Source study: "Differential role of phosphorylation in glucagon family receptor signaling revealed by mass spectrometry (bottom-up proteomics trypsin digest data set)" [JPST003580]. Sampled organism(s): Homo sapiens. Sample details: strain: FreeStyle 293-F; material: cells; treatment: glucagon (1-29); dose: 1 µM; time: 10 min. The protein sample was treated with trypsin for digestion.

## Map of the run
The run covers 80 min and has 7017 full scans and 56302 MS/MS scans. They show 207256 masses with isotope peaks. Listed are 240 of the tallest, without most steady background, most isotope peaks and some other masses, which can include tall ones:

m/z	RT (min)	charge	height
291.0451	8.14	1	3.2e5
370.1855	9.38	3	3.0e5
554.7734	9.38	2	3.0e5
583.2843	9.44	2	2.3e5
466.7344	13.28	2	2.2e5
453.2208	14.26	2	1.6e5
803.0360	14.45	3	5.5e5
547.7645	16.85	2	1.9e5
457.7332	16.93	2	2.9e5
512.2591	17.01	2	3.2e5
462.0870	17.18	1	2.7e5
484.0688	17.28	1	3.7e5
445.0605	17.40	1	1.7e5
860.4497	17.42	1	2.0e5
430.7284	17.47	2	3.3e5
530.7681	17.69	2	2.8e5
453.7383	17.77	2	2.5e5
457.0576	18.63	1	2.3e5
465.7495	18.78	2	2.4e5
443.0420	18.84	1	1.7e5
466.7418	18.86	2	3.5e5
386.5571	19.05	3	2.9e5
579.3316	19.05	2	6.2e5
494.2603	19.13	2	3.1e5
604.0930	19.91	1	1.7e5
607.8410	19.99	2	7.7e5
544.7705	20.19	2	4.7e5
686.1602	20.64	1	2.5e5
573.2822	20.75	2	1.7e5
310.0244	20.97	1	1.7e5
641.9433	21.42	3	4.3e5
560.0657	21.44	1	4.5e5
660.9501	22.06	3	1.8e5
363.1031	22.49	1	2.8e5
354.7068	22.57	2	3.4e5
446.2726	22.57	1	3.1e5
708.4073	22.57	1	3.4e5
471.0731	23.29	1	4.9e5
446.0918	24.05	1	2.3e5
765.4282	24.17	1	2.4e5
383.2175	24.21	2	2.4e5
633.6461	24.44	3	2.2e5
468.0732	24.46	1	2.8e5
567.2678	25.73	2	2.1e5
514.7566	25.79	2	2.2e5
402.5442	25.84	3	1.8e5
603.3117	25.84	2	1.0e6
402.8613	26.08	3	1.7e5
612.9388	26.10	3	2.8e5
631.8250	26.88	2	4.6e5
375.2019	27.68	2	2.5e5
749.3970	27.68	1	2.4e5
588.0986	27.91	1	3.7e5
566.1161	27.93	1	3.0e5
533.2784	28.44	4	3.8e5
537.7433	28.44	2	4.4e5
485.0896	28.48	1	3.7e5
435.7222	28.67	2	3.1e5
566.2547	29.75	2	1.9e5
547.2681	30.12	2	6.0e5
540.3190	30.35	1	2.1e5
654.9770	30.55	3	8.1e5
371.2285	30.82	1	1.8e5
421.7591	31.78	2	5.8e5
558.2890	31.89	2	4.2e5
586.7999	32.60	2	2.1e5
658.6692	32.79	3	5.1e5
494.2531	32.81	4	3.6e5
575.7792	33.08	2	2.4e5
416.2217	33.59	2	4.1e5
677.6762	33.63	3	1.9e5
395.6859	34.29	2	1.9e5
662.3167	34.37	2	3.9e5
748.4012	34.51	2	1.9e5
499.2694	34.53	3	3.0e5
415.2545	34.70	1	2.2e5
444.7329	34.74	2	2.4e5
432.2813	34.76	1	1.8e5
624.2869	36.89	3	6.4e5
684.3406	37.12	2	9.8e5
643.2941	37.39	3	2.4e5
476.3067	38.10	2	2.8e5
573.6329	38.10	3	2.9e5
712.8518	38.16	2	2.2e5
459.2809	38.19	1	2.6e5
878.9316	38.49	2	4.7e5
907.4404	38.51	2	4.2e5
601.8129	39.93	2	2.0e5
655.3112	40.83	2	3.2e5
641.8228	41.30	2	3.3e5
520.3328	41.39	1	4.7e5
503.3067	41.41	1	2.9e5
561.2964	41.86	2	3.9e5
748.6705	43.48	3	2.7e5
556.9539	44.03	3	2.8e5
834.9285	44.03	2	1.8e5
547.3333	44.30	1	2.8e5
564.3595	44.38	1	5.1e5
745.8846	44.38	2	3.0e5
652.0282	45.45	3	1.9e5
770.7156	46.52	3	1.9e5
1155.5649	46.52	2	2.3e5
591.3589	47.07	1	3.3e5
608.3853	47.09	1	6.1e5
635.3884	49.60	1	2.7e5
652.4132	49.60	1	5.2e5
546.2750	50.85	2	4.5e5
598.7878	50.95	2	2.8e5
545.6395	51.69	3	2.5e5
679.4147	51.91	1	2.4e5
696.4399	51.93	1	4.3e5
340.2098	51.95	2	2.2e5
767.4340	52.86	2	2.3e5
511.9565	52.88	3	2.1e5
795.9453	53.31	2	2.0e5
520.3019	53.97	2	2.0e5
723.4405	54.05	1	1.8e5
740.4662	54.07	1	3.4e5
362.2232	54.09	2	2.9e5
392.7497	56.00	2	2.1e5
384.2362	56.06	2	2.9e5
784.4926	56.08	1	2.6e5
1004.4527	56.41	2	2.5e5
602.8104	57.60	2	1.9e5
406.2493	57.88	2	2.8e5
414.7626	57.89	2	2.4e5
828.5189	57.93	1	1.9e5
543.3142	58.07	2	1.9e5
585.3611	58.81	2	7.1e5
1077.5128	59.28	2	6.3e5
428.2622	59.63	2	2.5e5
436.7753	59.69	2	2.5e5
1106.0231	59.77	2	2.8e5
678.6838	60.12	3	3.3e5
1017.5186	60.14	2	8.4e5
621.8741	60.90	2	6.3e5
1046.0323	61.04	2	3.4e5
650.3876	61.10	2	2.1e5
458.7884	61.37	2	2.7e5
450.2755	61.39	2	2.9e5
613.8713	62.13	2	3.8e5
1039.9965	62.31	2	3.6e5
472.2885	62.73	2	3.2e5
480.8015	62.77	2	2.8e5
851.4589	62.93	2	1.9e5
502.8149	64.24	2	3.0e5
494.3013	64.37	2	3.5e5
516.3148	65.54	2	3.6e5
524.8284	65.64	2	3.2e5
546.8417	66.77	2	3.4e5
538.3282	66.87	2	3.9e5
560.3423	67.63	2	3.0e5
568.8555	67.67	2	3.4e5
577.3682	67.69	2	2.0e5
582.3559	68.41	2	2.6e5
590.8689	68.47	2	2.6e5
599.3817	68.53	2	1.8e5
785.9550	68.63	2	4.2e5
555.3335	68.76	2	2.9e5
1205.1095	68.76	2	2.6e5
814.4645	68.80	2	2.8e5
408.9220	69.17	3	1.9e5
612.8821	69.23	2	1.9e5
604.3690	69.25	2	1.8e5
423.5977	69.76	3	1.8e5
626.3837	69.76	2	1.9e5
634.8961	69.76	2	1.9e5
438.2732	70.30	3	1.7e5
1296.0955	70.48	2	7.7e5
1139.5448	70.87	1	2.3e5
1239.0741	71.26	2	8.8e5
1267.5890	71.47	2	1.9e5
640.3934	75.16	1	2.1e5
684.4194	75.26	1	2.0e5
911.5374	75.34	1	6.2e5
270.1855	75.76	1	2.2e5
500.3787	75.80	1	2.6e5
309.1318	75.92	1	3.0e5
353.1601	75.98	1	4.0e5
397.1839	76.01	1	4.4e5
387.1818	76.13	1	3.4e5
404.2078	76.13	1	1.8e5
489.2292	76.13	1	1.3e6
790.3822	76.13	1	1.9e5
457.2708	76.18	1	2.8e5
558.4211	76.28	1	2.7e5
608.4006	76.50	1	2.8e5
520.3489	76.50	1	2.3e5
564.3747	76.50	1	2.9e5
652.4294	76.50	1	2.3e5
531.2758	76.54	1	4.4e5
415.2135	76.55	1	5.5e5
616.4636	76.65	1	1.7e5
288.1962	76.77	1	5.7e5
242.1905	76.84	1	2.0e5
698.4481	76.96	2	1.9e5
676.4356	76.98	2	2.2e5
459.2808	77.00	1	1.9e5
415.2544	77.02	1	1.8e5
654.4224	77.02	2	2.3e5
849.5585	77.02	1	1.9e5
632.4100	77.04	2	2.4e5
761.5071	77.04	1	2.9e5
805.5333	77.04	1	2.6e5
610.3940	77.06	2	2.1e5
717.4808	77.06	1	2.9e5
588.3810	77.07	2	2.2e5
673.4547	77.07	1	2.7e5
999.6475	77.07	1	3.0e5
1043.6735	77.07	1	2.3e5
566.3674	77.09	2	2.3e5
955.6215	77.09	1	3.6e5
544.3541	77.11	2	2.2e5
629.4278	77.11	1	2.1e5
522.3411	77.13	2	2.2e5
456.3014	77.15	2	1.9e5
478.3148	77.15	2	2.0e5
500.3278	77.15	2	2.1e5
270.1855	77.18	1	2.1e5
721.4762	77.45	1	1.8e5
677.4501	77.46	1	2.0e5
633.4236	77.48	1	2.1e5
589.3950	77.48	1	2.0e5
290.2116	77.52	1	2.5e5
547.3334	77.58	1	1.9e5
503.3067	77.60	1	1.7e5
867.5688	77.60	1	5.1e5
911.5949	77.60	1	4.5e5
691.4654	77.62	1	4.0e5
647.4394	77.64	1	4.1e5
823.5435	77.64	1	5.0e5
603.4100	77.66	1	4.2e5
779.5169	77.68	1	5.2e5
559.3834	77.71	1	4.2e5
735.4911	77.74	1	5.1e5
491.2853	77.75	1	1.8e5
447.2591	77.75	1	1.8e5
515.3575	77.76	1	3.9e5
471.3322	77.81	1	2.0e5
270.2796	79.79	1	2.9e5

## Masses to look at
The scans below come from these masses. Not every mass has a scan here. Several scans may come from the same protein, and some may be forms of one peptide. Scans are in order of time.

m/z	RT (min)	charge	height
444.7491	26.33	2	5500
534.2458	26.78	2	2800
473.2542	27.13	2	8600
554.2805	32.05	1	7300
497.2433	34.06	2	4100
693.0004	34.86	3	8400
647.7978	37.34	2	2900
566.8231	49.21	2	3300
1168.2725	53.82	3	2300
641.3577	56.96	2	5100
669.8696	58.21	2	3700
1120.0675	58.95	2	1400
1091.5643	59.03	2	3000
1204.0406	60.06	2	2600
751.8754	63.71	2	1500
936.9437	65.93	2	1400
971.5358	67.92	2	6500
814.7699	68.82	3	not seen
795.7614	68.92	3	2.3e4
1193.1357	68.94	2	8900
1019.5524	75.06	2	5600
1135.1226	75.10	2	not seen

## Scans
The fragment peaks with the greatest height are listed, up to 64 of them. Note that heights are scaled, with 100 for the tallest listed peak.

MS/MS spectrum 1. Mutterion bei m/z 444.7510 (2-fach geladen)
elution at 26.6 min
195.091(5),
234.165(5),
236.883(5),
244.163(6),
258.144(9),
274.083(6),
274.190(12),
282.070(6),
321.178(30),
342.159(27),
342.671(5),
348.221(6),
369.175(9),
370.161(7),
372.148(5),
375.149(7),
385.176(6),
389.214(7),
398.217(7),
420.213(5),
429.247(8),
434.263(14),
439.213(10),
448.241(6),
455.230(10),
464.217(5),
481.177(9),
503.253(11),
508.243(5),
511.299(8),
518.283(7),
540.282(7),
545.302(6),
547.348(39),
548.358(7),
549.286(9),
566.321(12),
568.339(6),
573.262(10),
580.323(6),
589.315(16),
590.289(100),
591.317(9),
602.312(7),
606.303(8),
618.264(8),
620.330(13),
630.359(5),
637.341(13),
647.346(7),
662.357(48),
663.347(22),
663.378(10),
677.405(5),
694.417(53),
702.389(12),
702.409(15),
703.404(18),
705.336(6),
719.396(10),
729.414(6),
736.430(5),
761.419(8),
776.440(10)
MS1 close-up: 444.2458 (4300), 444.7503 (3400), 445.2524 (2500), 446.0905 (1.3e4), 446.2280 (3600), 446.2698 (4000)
Assignments: b(2) = 195.091, y(3) = 321.178, b(3) = 342.159, int. HFL = 398.217, y(4) = 434.263, y(5) = 547.348, y(6) = 694.417
Candidate peptides:
  GHFLLSSK | strong, 95%

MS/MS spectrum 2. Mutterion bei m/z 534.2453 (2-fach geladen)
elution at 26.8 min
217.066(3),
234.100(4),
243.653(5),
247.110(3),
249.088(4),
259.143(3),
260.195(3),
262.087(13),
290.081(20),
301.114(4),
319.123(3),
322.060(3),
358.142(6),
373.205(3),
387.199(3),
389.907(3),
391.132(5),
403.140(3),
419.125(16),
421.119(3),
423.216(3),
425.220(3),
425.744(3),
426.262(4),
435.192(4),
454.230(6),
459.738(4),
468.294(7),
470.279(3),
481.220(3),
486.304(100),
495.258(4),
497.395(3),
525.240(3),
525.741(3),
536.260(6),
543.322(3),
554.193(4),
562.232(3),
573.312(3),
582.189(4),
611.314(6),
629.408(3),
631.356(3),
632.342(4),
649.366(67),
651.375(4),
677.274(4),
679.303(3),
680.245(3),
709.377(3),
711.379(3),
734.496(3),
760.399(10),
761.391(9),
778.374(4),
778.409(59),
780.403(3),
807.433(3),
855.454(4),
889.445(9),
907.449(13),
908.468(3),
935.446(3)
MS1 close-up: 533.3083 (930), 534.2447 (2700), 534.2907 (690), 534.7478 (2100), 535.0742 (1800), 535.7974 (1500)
Assignments: y(4) 2+ = 243.653, y(2)-NH3 = 259.143, a(2) = 262.087, b(2) = 290.081, a(3) = 391.132, b(3) = 419.125, y(7) 2+ = 454.230, y(4)-H2O = 468.294, y(4) = 486.304, precursor-H2O 2+ = 525.240, precursor-H2O 2+ isotope = 525.741, a(4) = 554.193, b(4) = 582.189, y(5)-H2O = 631.356, y(5)-NH3 = 632.342, y(5) = 649.366, y(6)-H2O = 760.399, y(6)-NH3 = 761.391, y(6) = 778.409, y(7)-H2O = 889.445, y(7) = 907.449
Candidate peptides:
  C[+57.0215]EEYPLTR | very strong, 99%

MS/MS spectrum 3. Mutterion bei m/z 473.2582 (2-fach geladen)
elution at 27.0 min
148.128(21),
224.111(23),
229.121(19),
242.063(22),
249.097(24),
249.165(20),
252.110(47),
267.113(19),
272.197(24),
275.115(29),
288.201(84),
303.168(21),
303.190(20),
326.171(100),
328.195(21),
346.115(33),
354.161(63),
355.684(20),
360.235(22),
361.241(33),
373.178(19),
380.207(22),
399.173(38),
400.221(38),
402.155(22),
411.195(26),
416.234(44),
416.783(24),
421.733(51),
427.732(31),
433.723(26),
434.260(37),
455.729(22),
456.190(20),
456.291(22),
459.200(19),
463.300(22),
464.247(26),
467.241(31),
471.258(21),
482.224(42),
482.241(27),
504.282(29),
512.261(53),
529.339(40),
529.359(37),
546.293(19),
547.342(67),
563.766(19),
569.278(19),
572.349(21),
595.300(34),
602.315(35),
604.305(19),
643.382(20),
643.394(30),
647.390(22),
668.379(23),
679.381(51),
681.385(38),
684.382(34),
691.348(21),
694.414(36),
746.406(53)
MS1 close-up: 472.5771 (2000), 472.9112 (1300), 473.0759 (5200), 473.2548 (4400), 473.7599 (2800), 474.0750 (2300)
Compared with scan 1, this peptide measures about 57.01 Da heavier. Recurring here: scan 1's y(4), y(5) and y(6). Moved by the same mass: scan 1's b(2) to 252.110, b(3) to 399.173.
Assignments: a(2) = 224.111, b(2) = 252.110, y(3)-H2O = 303.168, b(3) = 399.173, y(7) 2+ = 416.234, y(4) = 434.260, precursor-H2O 2+ = 464.247, b(4) = 512.261, y(5)-H2O = 529.339, y(5) = 547.342, y(6) = 694.414
Candidate peptides:
  [+57.0215]-GHFLLSSK | moderate, 80%
  GH[+57.0215]FLLSSK | very weak, 5%
The site of the modification is ambiguous.

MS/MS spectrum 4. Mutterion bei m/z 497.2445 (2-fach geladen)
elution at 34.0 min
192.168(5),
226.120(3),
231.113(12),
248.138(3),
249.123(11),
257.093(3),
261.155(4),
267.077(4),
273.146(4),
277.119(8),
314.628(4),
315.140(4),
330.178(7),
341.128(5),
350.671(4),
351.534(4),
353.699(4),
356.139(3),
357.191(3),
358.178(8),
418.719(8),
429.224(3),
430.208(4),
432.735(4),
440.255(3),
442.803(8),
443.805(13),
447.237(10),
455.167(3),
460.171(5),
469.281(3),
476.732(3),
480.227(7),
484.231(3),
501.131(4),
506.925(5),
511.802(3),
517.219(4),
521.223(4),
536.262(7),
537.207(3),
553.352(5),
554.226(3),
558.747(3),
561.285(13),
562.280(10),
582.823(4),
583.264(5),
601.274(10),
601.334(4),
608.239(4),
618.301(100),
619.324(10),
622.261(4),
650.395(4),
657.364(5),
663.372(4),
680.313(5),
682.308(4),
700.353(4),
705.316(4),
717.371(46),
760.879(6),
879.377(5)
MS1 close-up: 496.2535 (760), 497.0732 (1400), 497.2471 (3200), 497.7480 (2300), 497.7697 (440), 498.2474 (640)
Assignments: a(2) = 249.123, y(2) = 261.155, b(2) = 277.119, y(6)-NH3 2+ = 350.671, b(3)-H2O = 358.178, y(3)-H2O = 429.224, y(3)-NH3 = 430.208, y(3) = 447.237, y(4) = 561.285, y(5)-NH3 = 601.274, y(5) = 618.301, y(6) = 717.371
Candidate peptides:
  EFVGNWNK | very strong, 99%

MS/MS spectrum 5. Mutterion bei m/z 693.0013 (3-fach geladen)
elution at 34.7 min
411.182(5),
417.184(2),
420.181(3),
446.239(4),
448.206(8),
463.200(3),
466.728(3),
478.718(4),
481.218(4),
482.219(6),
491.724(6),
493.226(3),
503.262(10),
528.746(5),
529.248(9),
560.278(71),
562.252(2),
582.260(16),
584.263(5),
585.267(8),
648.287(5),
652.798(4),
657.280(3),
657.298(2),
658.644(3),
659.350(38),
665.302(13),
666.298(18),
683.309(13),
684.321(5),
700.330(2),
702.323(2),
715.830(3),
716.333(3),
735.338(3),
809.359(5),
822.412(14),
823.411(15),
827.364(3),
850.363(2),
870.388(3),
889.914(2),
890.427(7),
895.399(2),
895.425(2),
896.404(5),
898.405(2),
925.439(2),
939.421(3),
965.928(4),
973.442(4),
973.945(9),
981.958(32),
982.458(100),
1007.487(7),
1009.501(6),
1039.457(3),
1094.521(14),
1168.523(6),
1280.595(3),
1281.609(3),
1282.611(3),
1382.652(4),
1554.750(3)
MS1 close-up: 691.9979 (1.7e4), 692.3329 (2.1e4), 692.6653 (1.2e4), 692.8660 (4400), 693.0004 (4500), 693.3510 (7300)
Assignments: none
Candidate peptides: unknown

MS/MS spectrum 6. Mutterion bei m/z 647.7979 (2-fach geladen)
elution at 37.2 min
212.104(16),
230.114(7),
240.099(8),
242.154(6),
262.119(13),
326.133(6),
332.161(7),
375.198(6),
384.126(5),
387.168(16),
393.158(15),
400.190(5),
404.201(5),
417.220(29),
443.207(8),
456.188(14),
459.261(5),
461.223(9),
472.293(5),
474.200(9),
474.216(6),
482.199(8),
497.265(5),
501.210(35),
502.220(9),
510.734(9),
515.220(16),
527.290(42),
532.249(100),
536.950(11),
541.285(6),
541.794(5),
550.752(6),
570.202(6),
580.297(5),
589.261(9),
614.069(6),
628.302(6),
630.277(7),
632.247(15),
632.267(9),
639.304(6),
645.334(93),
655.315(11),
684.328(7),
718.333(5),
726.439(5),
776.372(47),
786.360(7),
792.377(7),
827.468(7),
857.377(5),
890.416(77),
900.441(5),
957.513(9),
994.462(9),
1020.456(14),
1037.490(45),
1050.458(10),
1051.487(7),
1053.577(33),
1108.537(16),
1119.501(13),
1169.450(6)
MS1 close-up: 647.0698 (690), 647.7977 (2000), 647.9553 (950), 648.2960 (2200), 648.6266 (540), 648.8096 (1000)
Assignments: a(2) = 230.114, b(2)-H2O = 240.099, int. FN = 262.119, b(3)-H2O = 387.168, int. FNM = 393.158, y(3)-NH3 = 400.190, y(3) = 417.220, int. NMID = 474.200, b(4)-H2O = 501.210, y(8)-NH3 2+ = 510.734, y(4)-NH3 = 515.220, y(4) = 532.249, y(5)-NH3 = 628.302, b(5)-H2O = 632.247, y(5) = 645.334, y(6) = 776.372, y(7) = 890.416, y(8)-NH3 = 1020.456, y(8) = 1037.490, y(9) = 1108.537
Candidate peptides:
  [+57.0215]-EAFNMIDQNR | moderate, 65%
  E[+57.0215]AFNMIDQNR | very weak, 20%
The site of the modification is ambiguous.

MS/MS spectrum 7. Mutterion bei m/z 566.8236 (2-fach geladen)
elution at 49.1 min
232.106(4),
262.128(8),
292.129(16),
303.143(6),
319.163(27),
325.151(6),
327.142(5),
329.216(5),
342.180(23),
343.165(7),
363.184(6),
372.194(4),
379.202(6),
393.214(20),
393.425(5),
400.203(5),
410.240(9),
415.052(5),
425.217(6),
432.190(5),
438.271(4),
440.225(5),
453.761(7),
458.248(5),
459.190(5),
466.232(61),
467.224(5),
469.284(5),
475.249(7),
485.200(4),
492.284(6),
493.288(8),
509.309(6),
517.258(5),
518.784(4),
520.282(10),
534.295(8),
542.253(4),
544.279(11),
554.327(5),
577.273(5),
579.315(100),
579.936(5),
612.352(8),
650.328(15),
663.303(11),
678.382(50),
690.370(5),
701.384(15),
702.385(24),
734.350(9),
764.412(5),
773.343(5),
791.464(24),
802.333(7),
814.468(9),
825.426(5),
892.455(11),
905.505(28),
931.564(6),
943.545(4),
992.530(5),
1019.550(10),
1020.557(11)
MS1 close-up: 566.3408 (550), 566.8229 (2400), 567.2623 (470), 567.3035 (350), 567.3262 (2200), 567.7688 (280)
Assignments: y(2) = 319.163, b(3)-NH3 = 325.151, b(3) = 342.180, y(3) = 466.232, b(5) = 554.327, y(4) = 579.315, y(5) = 678.382, y(6) = 791.464, b(7) = 814.468, y(7) = 905.505, y(8) = 1019.550, y(8) isotope = 1020.557
Candidate peptides:
  LNNLVLFD[+57.0215]K | moderate, 75%

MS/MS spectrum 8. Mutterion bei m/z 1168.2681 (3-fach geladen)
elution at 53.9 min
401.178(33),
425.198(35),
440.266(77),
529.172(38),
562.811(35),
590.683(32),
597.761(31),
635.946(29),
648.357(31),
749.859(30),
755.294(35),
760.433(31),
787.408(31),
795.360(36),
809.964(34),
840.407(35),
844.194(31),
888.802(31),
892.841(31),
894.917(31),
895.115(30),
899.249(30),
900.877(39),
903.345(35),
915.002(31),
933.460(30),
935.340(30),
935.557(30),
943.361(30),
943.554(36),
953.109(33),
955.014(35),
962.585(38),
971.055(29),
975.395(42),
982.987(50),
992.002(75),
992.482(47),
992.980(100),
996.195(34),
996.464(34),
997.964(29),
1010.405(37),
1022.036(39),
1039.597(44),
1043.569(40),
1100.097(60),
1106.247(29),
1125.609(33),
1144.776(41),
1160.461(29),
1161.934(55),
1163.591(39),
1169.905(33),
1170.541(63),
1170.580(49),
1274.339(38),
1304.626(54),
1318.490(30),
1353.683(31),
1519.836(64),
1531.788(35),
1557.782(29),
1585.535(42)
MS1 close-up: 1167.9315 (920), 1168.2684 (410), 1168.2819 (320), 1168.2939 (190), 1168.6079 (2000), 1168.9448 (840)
Assignments: y(4) = 440.266, y(11) 2+ = 562.811, y(16) 2+ = 809.964, b(19)-H2O 2+ = 933.460, b(20) 2+ = 992.002, precursor-H2O 3+ = 1161.934, b(13) = 1304.626, y(15) = 1519.836, b(31) 2+ = 1531.788
Candidate peptides:
  VSGEEELHTGPPAPQGPLSVPQGLPTQSLASPPAR as its M+1 isotope | very weak, 35%
  VSGEEELHTGPPAPQ[+0.9840]GPLSVPQGLPTQSLASPPAR | very weak, 20%

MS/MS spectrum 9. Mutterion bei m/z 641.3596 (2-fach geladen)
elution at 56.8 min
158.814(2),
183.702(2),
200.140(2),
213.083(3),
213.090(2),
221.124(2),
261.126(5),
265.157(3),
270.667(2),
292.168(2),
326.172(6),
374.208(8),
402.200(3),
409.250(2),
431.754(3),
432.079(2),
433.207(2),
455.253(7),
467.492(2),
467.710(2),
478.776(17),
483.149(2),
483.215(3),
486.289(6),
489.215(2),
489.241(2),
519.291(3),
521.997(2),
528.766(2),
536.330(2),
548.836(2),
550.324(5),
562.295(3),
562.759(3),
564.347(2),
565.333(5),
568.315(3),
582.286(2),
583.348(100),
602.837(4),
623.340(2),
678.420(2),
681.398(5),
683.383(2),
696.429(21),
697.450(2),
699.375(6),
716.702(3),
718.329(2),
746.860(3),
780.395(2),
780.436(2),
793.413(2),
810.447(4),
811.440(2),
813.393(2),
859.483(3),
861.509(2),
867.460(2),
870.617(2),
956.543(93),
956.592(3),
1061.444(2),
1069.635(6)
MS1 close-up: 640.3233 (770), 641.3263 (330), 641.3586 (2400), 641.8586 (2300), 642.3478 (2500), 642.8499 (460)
Assignments: b(2) = 213.090, int. PY = 261.126, b(3) = 326.172, int. IPY = 374.208, y(8) 2+ = 478.776, y(4) = 486.289, y(5)-H2O = 565.333, int. PYLPP = 568.315, y(5) = 583.348, y(6)-H2O = 678.420, int. PIPYLP = 681.398, y(6) = 696.429, b(6) = 699.375, y(7) = 859.483, y(8) = 956.543, y(9) = 1069.635
Candidate peptides:
  DPIPYLPPLEK | very strong, 99%

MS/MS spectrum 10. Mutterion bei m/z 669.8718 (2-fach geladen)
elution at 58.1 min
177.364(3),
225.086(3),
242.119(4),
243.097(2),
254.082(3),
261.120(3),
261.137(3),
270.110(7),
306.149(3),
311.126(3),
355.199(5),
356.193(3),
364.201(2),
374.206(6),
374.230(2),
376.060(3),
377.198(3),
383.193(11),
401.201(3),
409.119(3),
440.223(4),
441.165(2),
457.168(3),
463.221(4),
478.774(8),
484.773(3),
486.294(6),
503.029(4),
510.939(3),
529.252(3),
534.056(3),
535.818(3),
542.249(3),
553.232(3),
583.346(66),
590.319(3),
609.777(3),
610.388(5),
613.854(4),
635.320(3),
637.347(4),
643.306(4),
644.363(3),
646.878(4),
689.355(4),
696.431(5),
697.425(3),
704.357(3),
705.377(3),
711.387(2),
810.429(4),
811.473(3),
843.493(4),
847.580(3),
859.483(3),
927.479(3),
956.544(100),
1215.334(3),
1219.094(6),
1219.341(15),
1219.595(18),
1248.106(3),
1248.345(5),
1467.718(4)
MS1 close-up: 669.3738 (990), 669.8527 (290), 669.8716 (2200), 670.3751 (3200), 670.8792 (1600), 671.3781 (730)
Relative to scan 9, this peptide measures about 57.02 Da heavier. The peaks in common include that scan's y(4), y(5), y(6), y(7), y(8) and y(8) 2+. Shifted by that mass: scan 9's b(2) to 270.110, b(3) to 383.193.
Assignments: b(2) = 270.110, a(3) = 355.199, int. IPY = 374.206, b(3) = 383.193, y(8) 2+ = 478.774, y(4) = 486.294, y(5) = 583.346, b(5) = 643.306, y(6) = 696.431, y(7) = 859.483, y(8) = 956.544
Candidate peptides:
  [+57.0215]-DPIPYLPPLEK | moderate, 70%

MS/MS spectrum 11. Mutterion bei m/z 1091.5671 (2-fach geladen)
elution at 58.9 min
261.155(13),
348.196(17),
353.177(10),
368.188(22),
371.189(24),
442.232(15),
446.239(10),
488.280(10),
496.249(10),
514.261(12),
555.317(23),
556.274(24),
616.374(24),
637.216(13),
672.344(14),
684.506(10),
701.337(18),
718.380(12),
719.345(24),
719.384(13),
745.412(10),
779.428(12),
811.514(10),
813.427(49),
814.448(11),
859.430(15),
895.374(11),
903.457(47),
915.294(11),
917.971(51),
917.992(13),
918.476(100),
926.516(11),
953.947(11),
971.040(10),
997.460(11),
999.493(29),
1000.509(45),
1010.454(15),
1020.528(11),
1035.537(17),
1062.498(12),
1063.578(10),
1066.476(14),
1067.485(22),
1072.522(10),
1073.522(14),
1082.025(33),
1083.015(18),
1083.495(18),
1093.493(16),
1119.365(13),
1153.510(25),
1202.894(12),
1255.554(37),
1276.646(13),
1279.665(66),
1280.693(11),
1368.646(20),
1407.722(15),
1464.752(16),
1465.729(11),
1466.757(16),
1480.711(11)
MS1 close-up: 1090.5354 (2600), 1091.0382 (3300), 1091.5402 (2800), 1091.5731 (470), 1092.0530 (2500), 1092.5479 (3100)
Assignments: y(2) = 261.155, b(3) = 348.196, b(5)-H2O = 514.261, int. PSSVGQ = 556.274, y(5) = 616.374, b(7) = 718.380, y(6) = 779.428, b(9) = 903.457, y(17) 2+ = 917.971, y(17) 2+ isotope = 918.476, y(18) 2+ = 999.493, b(10) = 1000.509, y(9) = 1035.537, y(11) = 1279.665, y(12) = 1407.722, y(13) = 1464.752
Candidate peptides:
  ALYPSSVGQPFQGAYLEINK | very strong, 99%

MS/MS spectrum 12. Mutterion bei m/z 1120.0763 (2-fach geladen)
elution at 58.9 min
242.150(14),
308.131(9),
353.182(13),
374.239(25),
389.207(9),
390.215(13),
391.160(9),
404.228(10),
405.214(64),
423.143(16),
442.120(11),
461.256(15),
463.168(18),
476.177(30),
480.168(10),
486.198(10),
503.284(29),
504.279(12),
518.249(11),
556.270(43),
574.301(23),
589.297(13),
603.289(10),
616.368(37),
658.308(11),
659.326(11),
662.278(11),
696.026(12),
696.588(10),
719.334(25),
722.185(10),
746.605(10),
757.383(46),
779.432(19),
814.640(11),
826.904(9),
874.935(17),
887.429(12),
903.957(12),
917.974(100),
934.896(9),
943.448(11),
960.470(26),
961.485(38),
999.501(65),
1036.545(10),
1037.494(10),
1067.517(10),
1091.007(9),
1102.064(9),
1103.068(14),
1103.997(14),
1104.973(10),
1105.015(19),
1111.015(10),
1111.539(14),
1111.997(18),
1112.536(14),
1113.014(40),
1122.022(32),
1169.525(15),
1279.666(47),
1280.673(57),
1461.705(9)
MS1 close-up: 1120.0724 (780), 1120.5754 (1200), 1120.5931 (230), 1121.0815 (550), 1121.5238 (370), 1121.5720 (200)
Assignments: b(2) = 242.150, y(3) = 374.239, b(3) = 405.214, y(4) = 503.284, int. PSSVGQ = 556.270, b(5) = 589.297, y(5) = 616.368, b(7)-H2O = 757.383, y(6) = 779.432, y(17) 2+ = 917.974, b(9)-NH3 = 943.448, b(9) = 960.470, y(18) 2+ = 999.501, y(11) = 1279.666, y(11) isotope = 1280.673
Candidate peptides:
  [+57.0215]-ALYPSSVGQPFQGAYLEINK | weak, 40%

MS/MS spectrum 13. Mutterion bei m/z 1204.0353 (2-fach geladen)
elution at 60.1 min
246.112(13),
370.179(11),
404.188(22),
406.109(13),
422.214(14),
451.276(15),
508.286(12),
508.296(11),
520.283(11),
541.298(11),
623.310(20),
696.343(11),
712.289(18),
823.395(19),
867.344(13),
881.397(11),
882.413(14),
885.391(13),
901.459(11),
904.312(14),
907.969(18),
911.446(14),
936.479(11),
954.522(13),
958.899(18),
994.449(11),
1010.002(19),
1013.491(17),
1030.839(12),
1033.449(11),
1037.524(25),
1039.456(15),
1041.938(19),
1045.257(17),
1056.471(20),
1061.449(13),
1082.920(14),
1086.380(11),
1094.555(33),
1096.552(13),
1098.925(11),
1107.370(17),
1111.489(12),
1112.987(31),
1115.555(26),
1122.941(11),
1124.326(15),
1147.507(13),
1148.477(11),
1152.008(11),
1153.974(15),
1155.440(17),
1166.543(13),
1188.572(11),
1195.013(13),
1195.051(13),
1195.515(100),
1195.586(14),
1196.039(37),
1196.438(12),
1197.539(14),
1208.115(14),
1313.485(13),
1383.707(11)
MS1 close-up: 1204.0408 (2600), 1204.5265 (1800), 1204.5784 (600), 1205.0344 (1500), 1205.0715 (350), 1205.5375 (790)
Assignments: none
Candidate peptides: no peptide assigned

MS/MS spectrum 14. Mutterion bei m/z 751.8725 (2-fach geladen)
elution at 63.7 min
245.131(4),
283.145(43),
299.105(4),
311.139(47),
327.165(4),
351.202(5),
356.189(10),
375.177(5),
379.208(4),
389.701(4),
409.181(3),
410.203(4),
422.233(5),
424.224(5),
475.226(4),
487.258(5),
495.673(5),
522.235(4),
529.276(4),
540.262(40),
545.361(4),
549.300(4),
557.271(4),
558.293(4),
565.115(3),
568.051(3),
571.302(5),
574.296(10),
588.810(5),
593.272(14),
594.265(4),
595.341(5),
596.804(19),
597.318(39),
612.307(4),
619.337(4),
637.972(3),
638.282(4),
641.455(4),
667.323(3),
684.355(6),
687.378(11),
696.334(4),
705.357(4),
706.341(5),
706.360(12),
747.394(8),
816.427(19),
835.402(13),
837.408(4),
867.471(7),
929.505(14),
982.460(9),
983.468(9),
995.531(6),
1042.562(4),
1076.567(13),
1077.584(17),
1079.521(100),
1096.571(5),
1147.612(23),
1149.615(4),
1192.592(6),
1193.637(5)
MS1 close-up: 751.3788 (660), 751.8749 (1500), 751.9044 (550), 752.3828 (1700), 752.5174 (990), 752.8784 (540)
Assignments: int. PF = 245.131, a(2) = 283.145, b(2) = 311.139, b(3) = 424.224, int. LPFE = 487.258, y(4) = 522.235, y(9) 2+ = 540.262, int. PFELA = 558.293, y(5) = 593.272, y(10) 2+ = 596.804, y(6) = 706.360, y(7) = 835.402, y(8) = 982.460, y(8) isotope = 983.468, y(9) = 1079.521, y(10) = 1192.592
Candidate peptides:
  YFLPFELAC[+57.0215]QSK | very strong, 99%

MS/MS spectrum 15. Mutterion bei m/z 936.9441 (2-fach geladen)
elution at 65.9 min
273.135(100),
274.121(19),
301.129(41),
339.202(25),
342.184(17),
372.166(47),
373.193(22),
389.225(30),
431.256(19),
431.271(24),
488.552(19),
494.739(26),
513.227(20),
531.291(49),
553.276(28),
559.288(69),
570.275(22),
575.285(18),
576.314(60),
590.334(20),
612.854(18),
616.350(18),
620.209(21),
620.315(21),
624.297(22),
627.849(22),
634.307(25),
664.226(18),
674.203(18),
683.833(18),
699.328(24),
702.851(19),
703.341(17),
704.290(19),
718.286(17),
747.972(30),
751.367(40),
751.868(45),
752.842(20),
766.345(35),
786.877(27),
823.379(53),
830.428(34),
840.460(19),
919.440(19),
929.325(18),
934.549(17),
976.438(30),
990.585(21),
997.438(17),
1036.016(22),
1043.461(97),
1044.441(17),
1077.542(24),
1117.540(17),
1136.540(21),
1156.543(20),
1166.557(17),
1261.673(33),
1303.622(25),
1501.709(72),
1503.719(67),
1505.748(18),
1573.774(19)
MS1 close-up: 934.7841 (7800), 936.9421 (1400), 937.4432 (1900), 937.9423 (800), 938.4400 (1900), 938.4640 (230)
Assignments: a(2) = 273.135, b(2) = 301.129, b(3) = 372.166, y(9)-H2O 2+ = 513.227, b(5) = 570.275, b(6)-H2O = 699.328, y(13) 2+ = 751.367, y(13) 2+ isotope = 751.868, y(14) 2+ = 786.877, y(7) = 823.379, b(7) = 830.428, y(9) = 1043.461, y(10) = 1156.543, y(11) = 1303.622, y(13) = 1501.709
Candidate peptides:
  [+57.0215]-GWAPTFLGYSMQGLC[+57.0215]K | weak, 40%

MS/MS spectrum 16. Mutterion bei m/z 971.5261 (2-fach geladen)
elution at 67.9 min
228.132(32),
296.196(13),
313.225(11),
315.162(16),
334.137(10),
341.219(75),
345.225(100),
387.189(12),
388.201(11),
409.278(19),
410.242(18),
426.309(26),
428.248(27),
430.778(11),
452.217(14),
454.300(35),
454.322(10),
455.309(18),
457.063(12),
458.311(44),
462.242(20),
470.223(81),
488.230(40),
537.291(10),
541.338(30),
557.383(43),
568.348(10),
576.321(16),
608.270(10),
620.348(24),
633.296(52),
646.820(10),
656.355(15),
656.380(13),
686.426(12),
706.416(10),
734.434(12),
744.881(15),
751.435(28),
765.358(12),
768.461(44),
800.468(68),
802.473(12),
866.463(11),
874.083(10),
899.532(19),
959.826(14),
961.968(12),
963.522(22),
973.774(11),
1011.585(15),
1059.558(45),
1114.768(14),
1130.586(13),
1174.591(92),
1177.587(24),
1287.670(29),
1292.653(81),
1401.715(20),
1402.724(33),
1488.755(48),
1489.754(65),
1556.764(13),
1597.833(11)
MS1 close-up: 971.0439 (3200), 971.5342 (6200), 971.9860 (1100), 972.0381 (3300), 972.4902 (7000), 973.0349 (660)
Assignments: b(2) = 228.132, a(3) = 313.225, b(3) = 341.219, y(3) = 345.225, a(4) = 426.309, int. NIIS = 428.248, b(4) = 454.300, y(4) = 458.311, b(5) = 541.338, y(5) = 557.383, y(6) = 686.426, y(13) 2+ = 744.881, b(7)-NH3 = 751.435, b(7) = 768.461, y(7) = 800.468, b(8)-NH3 = 866.463, y(8) = 899.532, y(9) = 1059.558, y(10) = 1174.591, y(11) = 1287.670, y(12) = 1401.715, y(12) isotope = 1402.724, y(13) = 1488.755, y(13) isotope = 1489.754, b(14) = 1597.833
Candidate peptides:
  LNIISNLDC[+57.0215]VNEVIGIR | very strong, 99%

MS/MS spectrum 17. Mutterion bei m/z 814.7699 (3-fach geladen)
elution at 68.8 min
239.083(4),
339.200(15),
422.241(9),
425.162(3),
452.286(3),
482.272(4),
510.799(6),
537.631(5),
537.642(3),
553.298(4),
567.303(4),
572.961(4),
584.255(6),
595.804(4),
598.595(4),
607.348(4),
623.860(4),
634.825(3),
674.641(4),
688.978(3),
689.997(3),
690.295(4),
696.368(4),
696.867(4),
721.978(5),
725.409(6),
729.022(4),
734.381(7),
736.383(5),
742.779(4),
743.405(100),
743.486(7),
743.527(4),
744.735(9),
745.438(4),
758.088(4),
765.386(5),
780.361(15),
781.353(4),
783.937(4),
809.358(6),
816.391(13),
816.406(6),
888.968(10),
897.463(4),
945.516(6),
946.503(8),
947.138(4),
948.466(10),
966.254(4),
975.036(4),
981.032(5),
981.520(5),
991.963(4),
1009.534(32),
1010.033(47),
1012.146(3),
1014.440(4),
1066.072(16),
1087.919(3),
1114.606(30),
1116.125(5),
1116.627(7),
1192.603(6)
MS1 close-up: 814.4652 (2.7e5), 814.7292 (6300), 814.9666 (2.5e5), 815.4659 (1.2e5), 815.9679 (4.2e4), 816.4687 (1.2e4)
Assignments: int. PIGAI = 452.286, b(6) = 553.298, y(9) 2+ = 567.303, int. PEDIE = 584.255, y(10) 2+ = 595.804, y(5) = 607.348, y(13)-H2O 2+ = 743.405, y(15) 2+ = 888.968, y(16) 2+ = 945.516, y(8) = 948.466, b(18) 2+ = 975.036, y(17) 2+ = 981.032, y(18) 2+ = 1009.534, y(18) 2+ isotope = 1010.033, y(19) 2+ = 1066.072, y(20) 2+ = 1114.606
Candidate peptides:
  DVPIGAIIC[+57.0215]ITVGK[+57.0215]PEDIEAFK | moderate, 70%
  DVPIGAIIC[+57.0215]ITVGKPED[+57.0215]IEAFK | very weak, 5%
  DVPIGAIIC[+57.0215]ITVGKPE[+57.0215]DIEAFK | very weak, 5%
The site of the modification is ambiguous.

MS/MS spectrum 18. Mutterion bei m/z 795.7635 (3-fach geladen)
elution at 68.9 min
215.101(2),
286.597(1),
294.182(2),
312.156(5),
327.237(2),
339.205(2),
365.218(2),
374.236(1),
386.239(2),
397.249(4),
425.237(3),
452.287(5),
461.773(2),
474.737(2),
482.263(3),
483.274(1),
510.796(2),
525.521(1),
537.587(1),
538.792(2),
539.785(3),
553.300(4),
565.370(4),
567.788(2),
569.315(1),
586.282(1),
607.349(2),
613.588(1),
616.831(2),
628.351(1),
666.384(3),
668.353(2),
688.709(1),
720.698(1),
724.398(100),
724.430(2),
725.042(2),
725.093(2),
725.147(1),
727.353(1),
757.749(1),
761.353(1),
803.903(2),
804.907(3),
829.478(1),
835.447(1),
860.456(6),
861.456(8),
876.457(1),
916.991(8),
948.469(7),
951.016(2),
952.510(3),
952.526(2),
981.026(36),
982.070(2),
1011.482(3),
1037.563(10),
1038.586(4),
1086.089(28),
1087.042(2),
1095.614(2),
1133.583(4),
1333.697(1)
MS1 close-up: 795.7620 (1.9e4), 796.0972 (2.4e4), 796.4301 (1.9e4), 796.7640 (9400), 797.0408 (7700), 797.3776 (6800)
Assignments: b(2) = 215.101, y(2) = 294.182, b(3) = 312.156, int. PIGA = 339.205, y(3) = 365.218, int. TVGK = 386.239, b(4) = 425.237, int. PIGAI = 452.287, y(8) 2+ = 474.737, b(5) = 482.263, y(9) 2+ = 538.792, b(6) = 553.300, int. PIGAII = 565.370, y(5) = 607.349, y(11) 2+ = 616.831, b(7) = 666.384, y(20) 3+ = 724.398, y(14) 2+ = 803.903, y(15) 2+ = 860.456, y(16) 2+ = 916.991, y(8) = 948.469, y(17) 2+ = 952.510, y(18) 2+ = 981.026, y(19) 2+ = 1037.563, y(20) 2+ = 1086.089, y(10) = 1133.583, y(12) = 1333.697
Candidate peptides:
  DVPIGAIIC[+57.0215]ITVGKPEDIEAFK | very strong, 99%

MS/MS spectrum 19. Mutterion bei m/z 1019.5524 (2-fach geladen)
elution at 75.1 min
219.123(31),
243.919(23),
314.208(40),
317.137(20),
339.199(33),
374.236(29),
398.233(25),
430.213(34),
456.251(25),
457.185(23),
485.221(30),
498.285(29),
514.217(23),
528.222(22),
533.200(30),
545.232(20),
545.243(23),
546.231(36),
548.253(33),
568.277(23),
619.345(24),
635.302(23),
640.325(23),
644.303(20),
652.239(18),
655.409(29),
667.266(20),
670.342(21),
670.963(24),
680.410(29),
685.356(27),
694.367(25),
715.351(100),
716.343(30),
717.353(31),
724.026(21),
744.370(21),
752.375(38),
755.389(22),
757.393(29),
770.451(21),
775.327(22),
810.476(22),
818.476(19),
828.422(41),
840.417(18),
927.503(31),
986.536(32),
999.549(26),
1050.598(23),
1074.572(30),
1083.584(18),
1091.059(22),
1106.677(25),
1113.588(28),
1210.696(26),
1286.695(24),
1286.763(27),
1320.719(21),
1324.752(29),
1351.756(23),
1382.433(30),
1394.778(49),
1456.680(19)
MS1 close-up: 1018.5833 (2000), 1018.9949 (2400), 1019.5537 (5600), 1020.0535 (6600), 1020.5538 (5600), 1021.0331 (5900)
Assignments: b(3) = 430.213, b(4) = 545.243, b(5) = 644.303, b(6) = 715.351, y(6) = 752.375, b(7) = 828.422, b(8) = 927.503, b(9) = 1074.572, y(10) = 1210.696, b(11) = 1286.695, y(12) = 1394.778
Candidate peptides:
  [+57.0215]-VC[+57.0215]LDVAIVFVIYDEVVK | weak, 60%

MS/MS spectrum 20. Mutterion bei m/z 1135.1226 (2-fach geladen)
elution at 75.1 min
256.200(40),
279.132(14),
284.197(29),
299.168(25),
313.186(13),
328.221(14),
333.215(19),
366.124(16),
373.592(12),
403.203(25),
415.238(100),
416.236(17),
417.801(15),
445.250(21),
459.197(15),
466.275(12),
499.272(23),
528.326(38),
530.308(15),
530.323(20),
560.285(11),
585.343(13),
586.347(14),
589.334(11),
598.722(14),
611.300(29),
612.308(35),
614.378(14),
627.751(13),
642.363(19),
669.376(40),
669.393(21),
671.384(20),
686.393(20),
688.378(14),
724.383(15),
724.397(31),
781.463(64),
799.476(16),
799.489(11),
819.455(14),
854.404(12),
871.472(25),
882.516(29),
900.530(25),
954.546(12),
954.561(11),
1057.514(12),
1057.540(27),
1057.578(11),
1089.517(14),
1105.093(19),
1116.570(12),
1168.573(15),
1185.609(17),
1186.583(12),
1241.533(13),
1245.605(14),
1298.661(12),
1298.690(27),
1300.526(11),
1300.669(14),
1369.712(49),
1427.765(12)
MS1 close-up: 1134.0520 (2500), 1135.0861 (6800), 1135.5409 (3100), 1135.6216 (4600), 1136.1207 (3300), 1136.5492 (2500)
Assignments: a(2) = 256.200, b(2) = 284.197, int. ALQ = 313.186, y(3) = 333.215, int. MIGT = 403.203, b(3) = 415.238, int. ALQW = 499.272, b(4) = 528.326, b(5) = 585.343, y(5) = 611.300, b(6) = 686.393, y(6) = 724.383, b(7)-H2O = 781.463, b(7) = 799.476, y(7) = 871.472, b(8)-H2O = 882.516, b(8) = 900.530, y(8) = 1057.540, y(9)-NH3 = 1168.573, y(9) = 1185.609, y(10) = 1298.690, y(11) = 1369.712
Candidate peptides:
  [+57.0215]-IIMIGTLTALQWFIYDSVK | moderate, 75%

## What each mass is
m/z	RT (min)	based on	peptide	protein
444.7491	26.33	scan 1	GHFLLSSK	TRIM21
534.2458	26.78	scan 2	C[+57.0215]EEYPLTR	NUP205
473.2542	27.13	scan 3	[+57.0215]-GHFLLSSK (site uncertain)	TRIM21
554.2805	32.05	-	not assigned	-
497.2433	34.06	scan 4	EFVGNWNK	MFGE8
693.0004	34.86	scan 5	not assigned	-
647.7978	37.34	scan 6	[+57.0215]-EAFNMIDQNR (site uncertain)	MYL12A (or a close relative)
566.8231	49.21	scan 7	LNNLVLFD[+57.0215]K (uncertain)	RPS25, if the peptide is right
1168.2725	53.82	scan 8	VSGEEELHTGPPAPQGPLSVPQGLPTQSLASPPAR as its M+1 isotope (only a guess)	PPP6R1, if the peptide is right
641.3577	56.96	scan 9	DPIPYLPPLEK	SNRNP70
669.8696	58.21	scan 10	[+57.0215]-DPIPYLPPLEK (uncertain)	SNRNP70, if the peptide is right
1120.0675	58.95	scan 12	[+57.0215]-ALYPSSVGQPFQGAYLEINK (only a guess)	MYO1B, if the peptide is right
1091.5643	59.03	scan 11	ALYPSSVGQPFQGAYLEINK	MYO1B
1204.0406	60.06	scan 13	not assigned	-
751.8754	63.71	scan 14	YFLPFELAC[+57.0215]QSK	ARFGEF1 (or a close relative)
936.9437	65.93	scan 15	[+57.0215]-GWAPTFLGYSMQGLC[+57.0215]K (only a guess)	SLC25A3 (or a close relative), if the peptide is right
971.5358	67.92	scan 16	LNIISNLDC[+57.0215]VNEVIGIR	PPP2R1A (or a close relative)
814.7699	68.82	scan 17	DVPIGAIIC[+57.0215]ITVGK[+57.0215]PEDIEAFK (site uncertain)	DLAT
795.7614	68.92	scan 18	DVPIGAIIC[+57.0215]ITVGKPEDIEAFK	DLAT
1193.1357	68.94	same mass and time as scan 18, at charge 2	DVPIGAIIC[+57.0215]ITVGKPEDIEAFK	DLAT
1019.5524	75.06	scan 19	[+57.0215]-VC[+57.0215]LDVAIVFVIYDEVVK (uncertain)	SLC25A1, if the peptide is right
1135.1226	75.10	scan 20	[+57.0215]-IIMIGTLTALQWFIYDSVK (uncertain)	SLC25A3 (or a close relative), if the peptide is right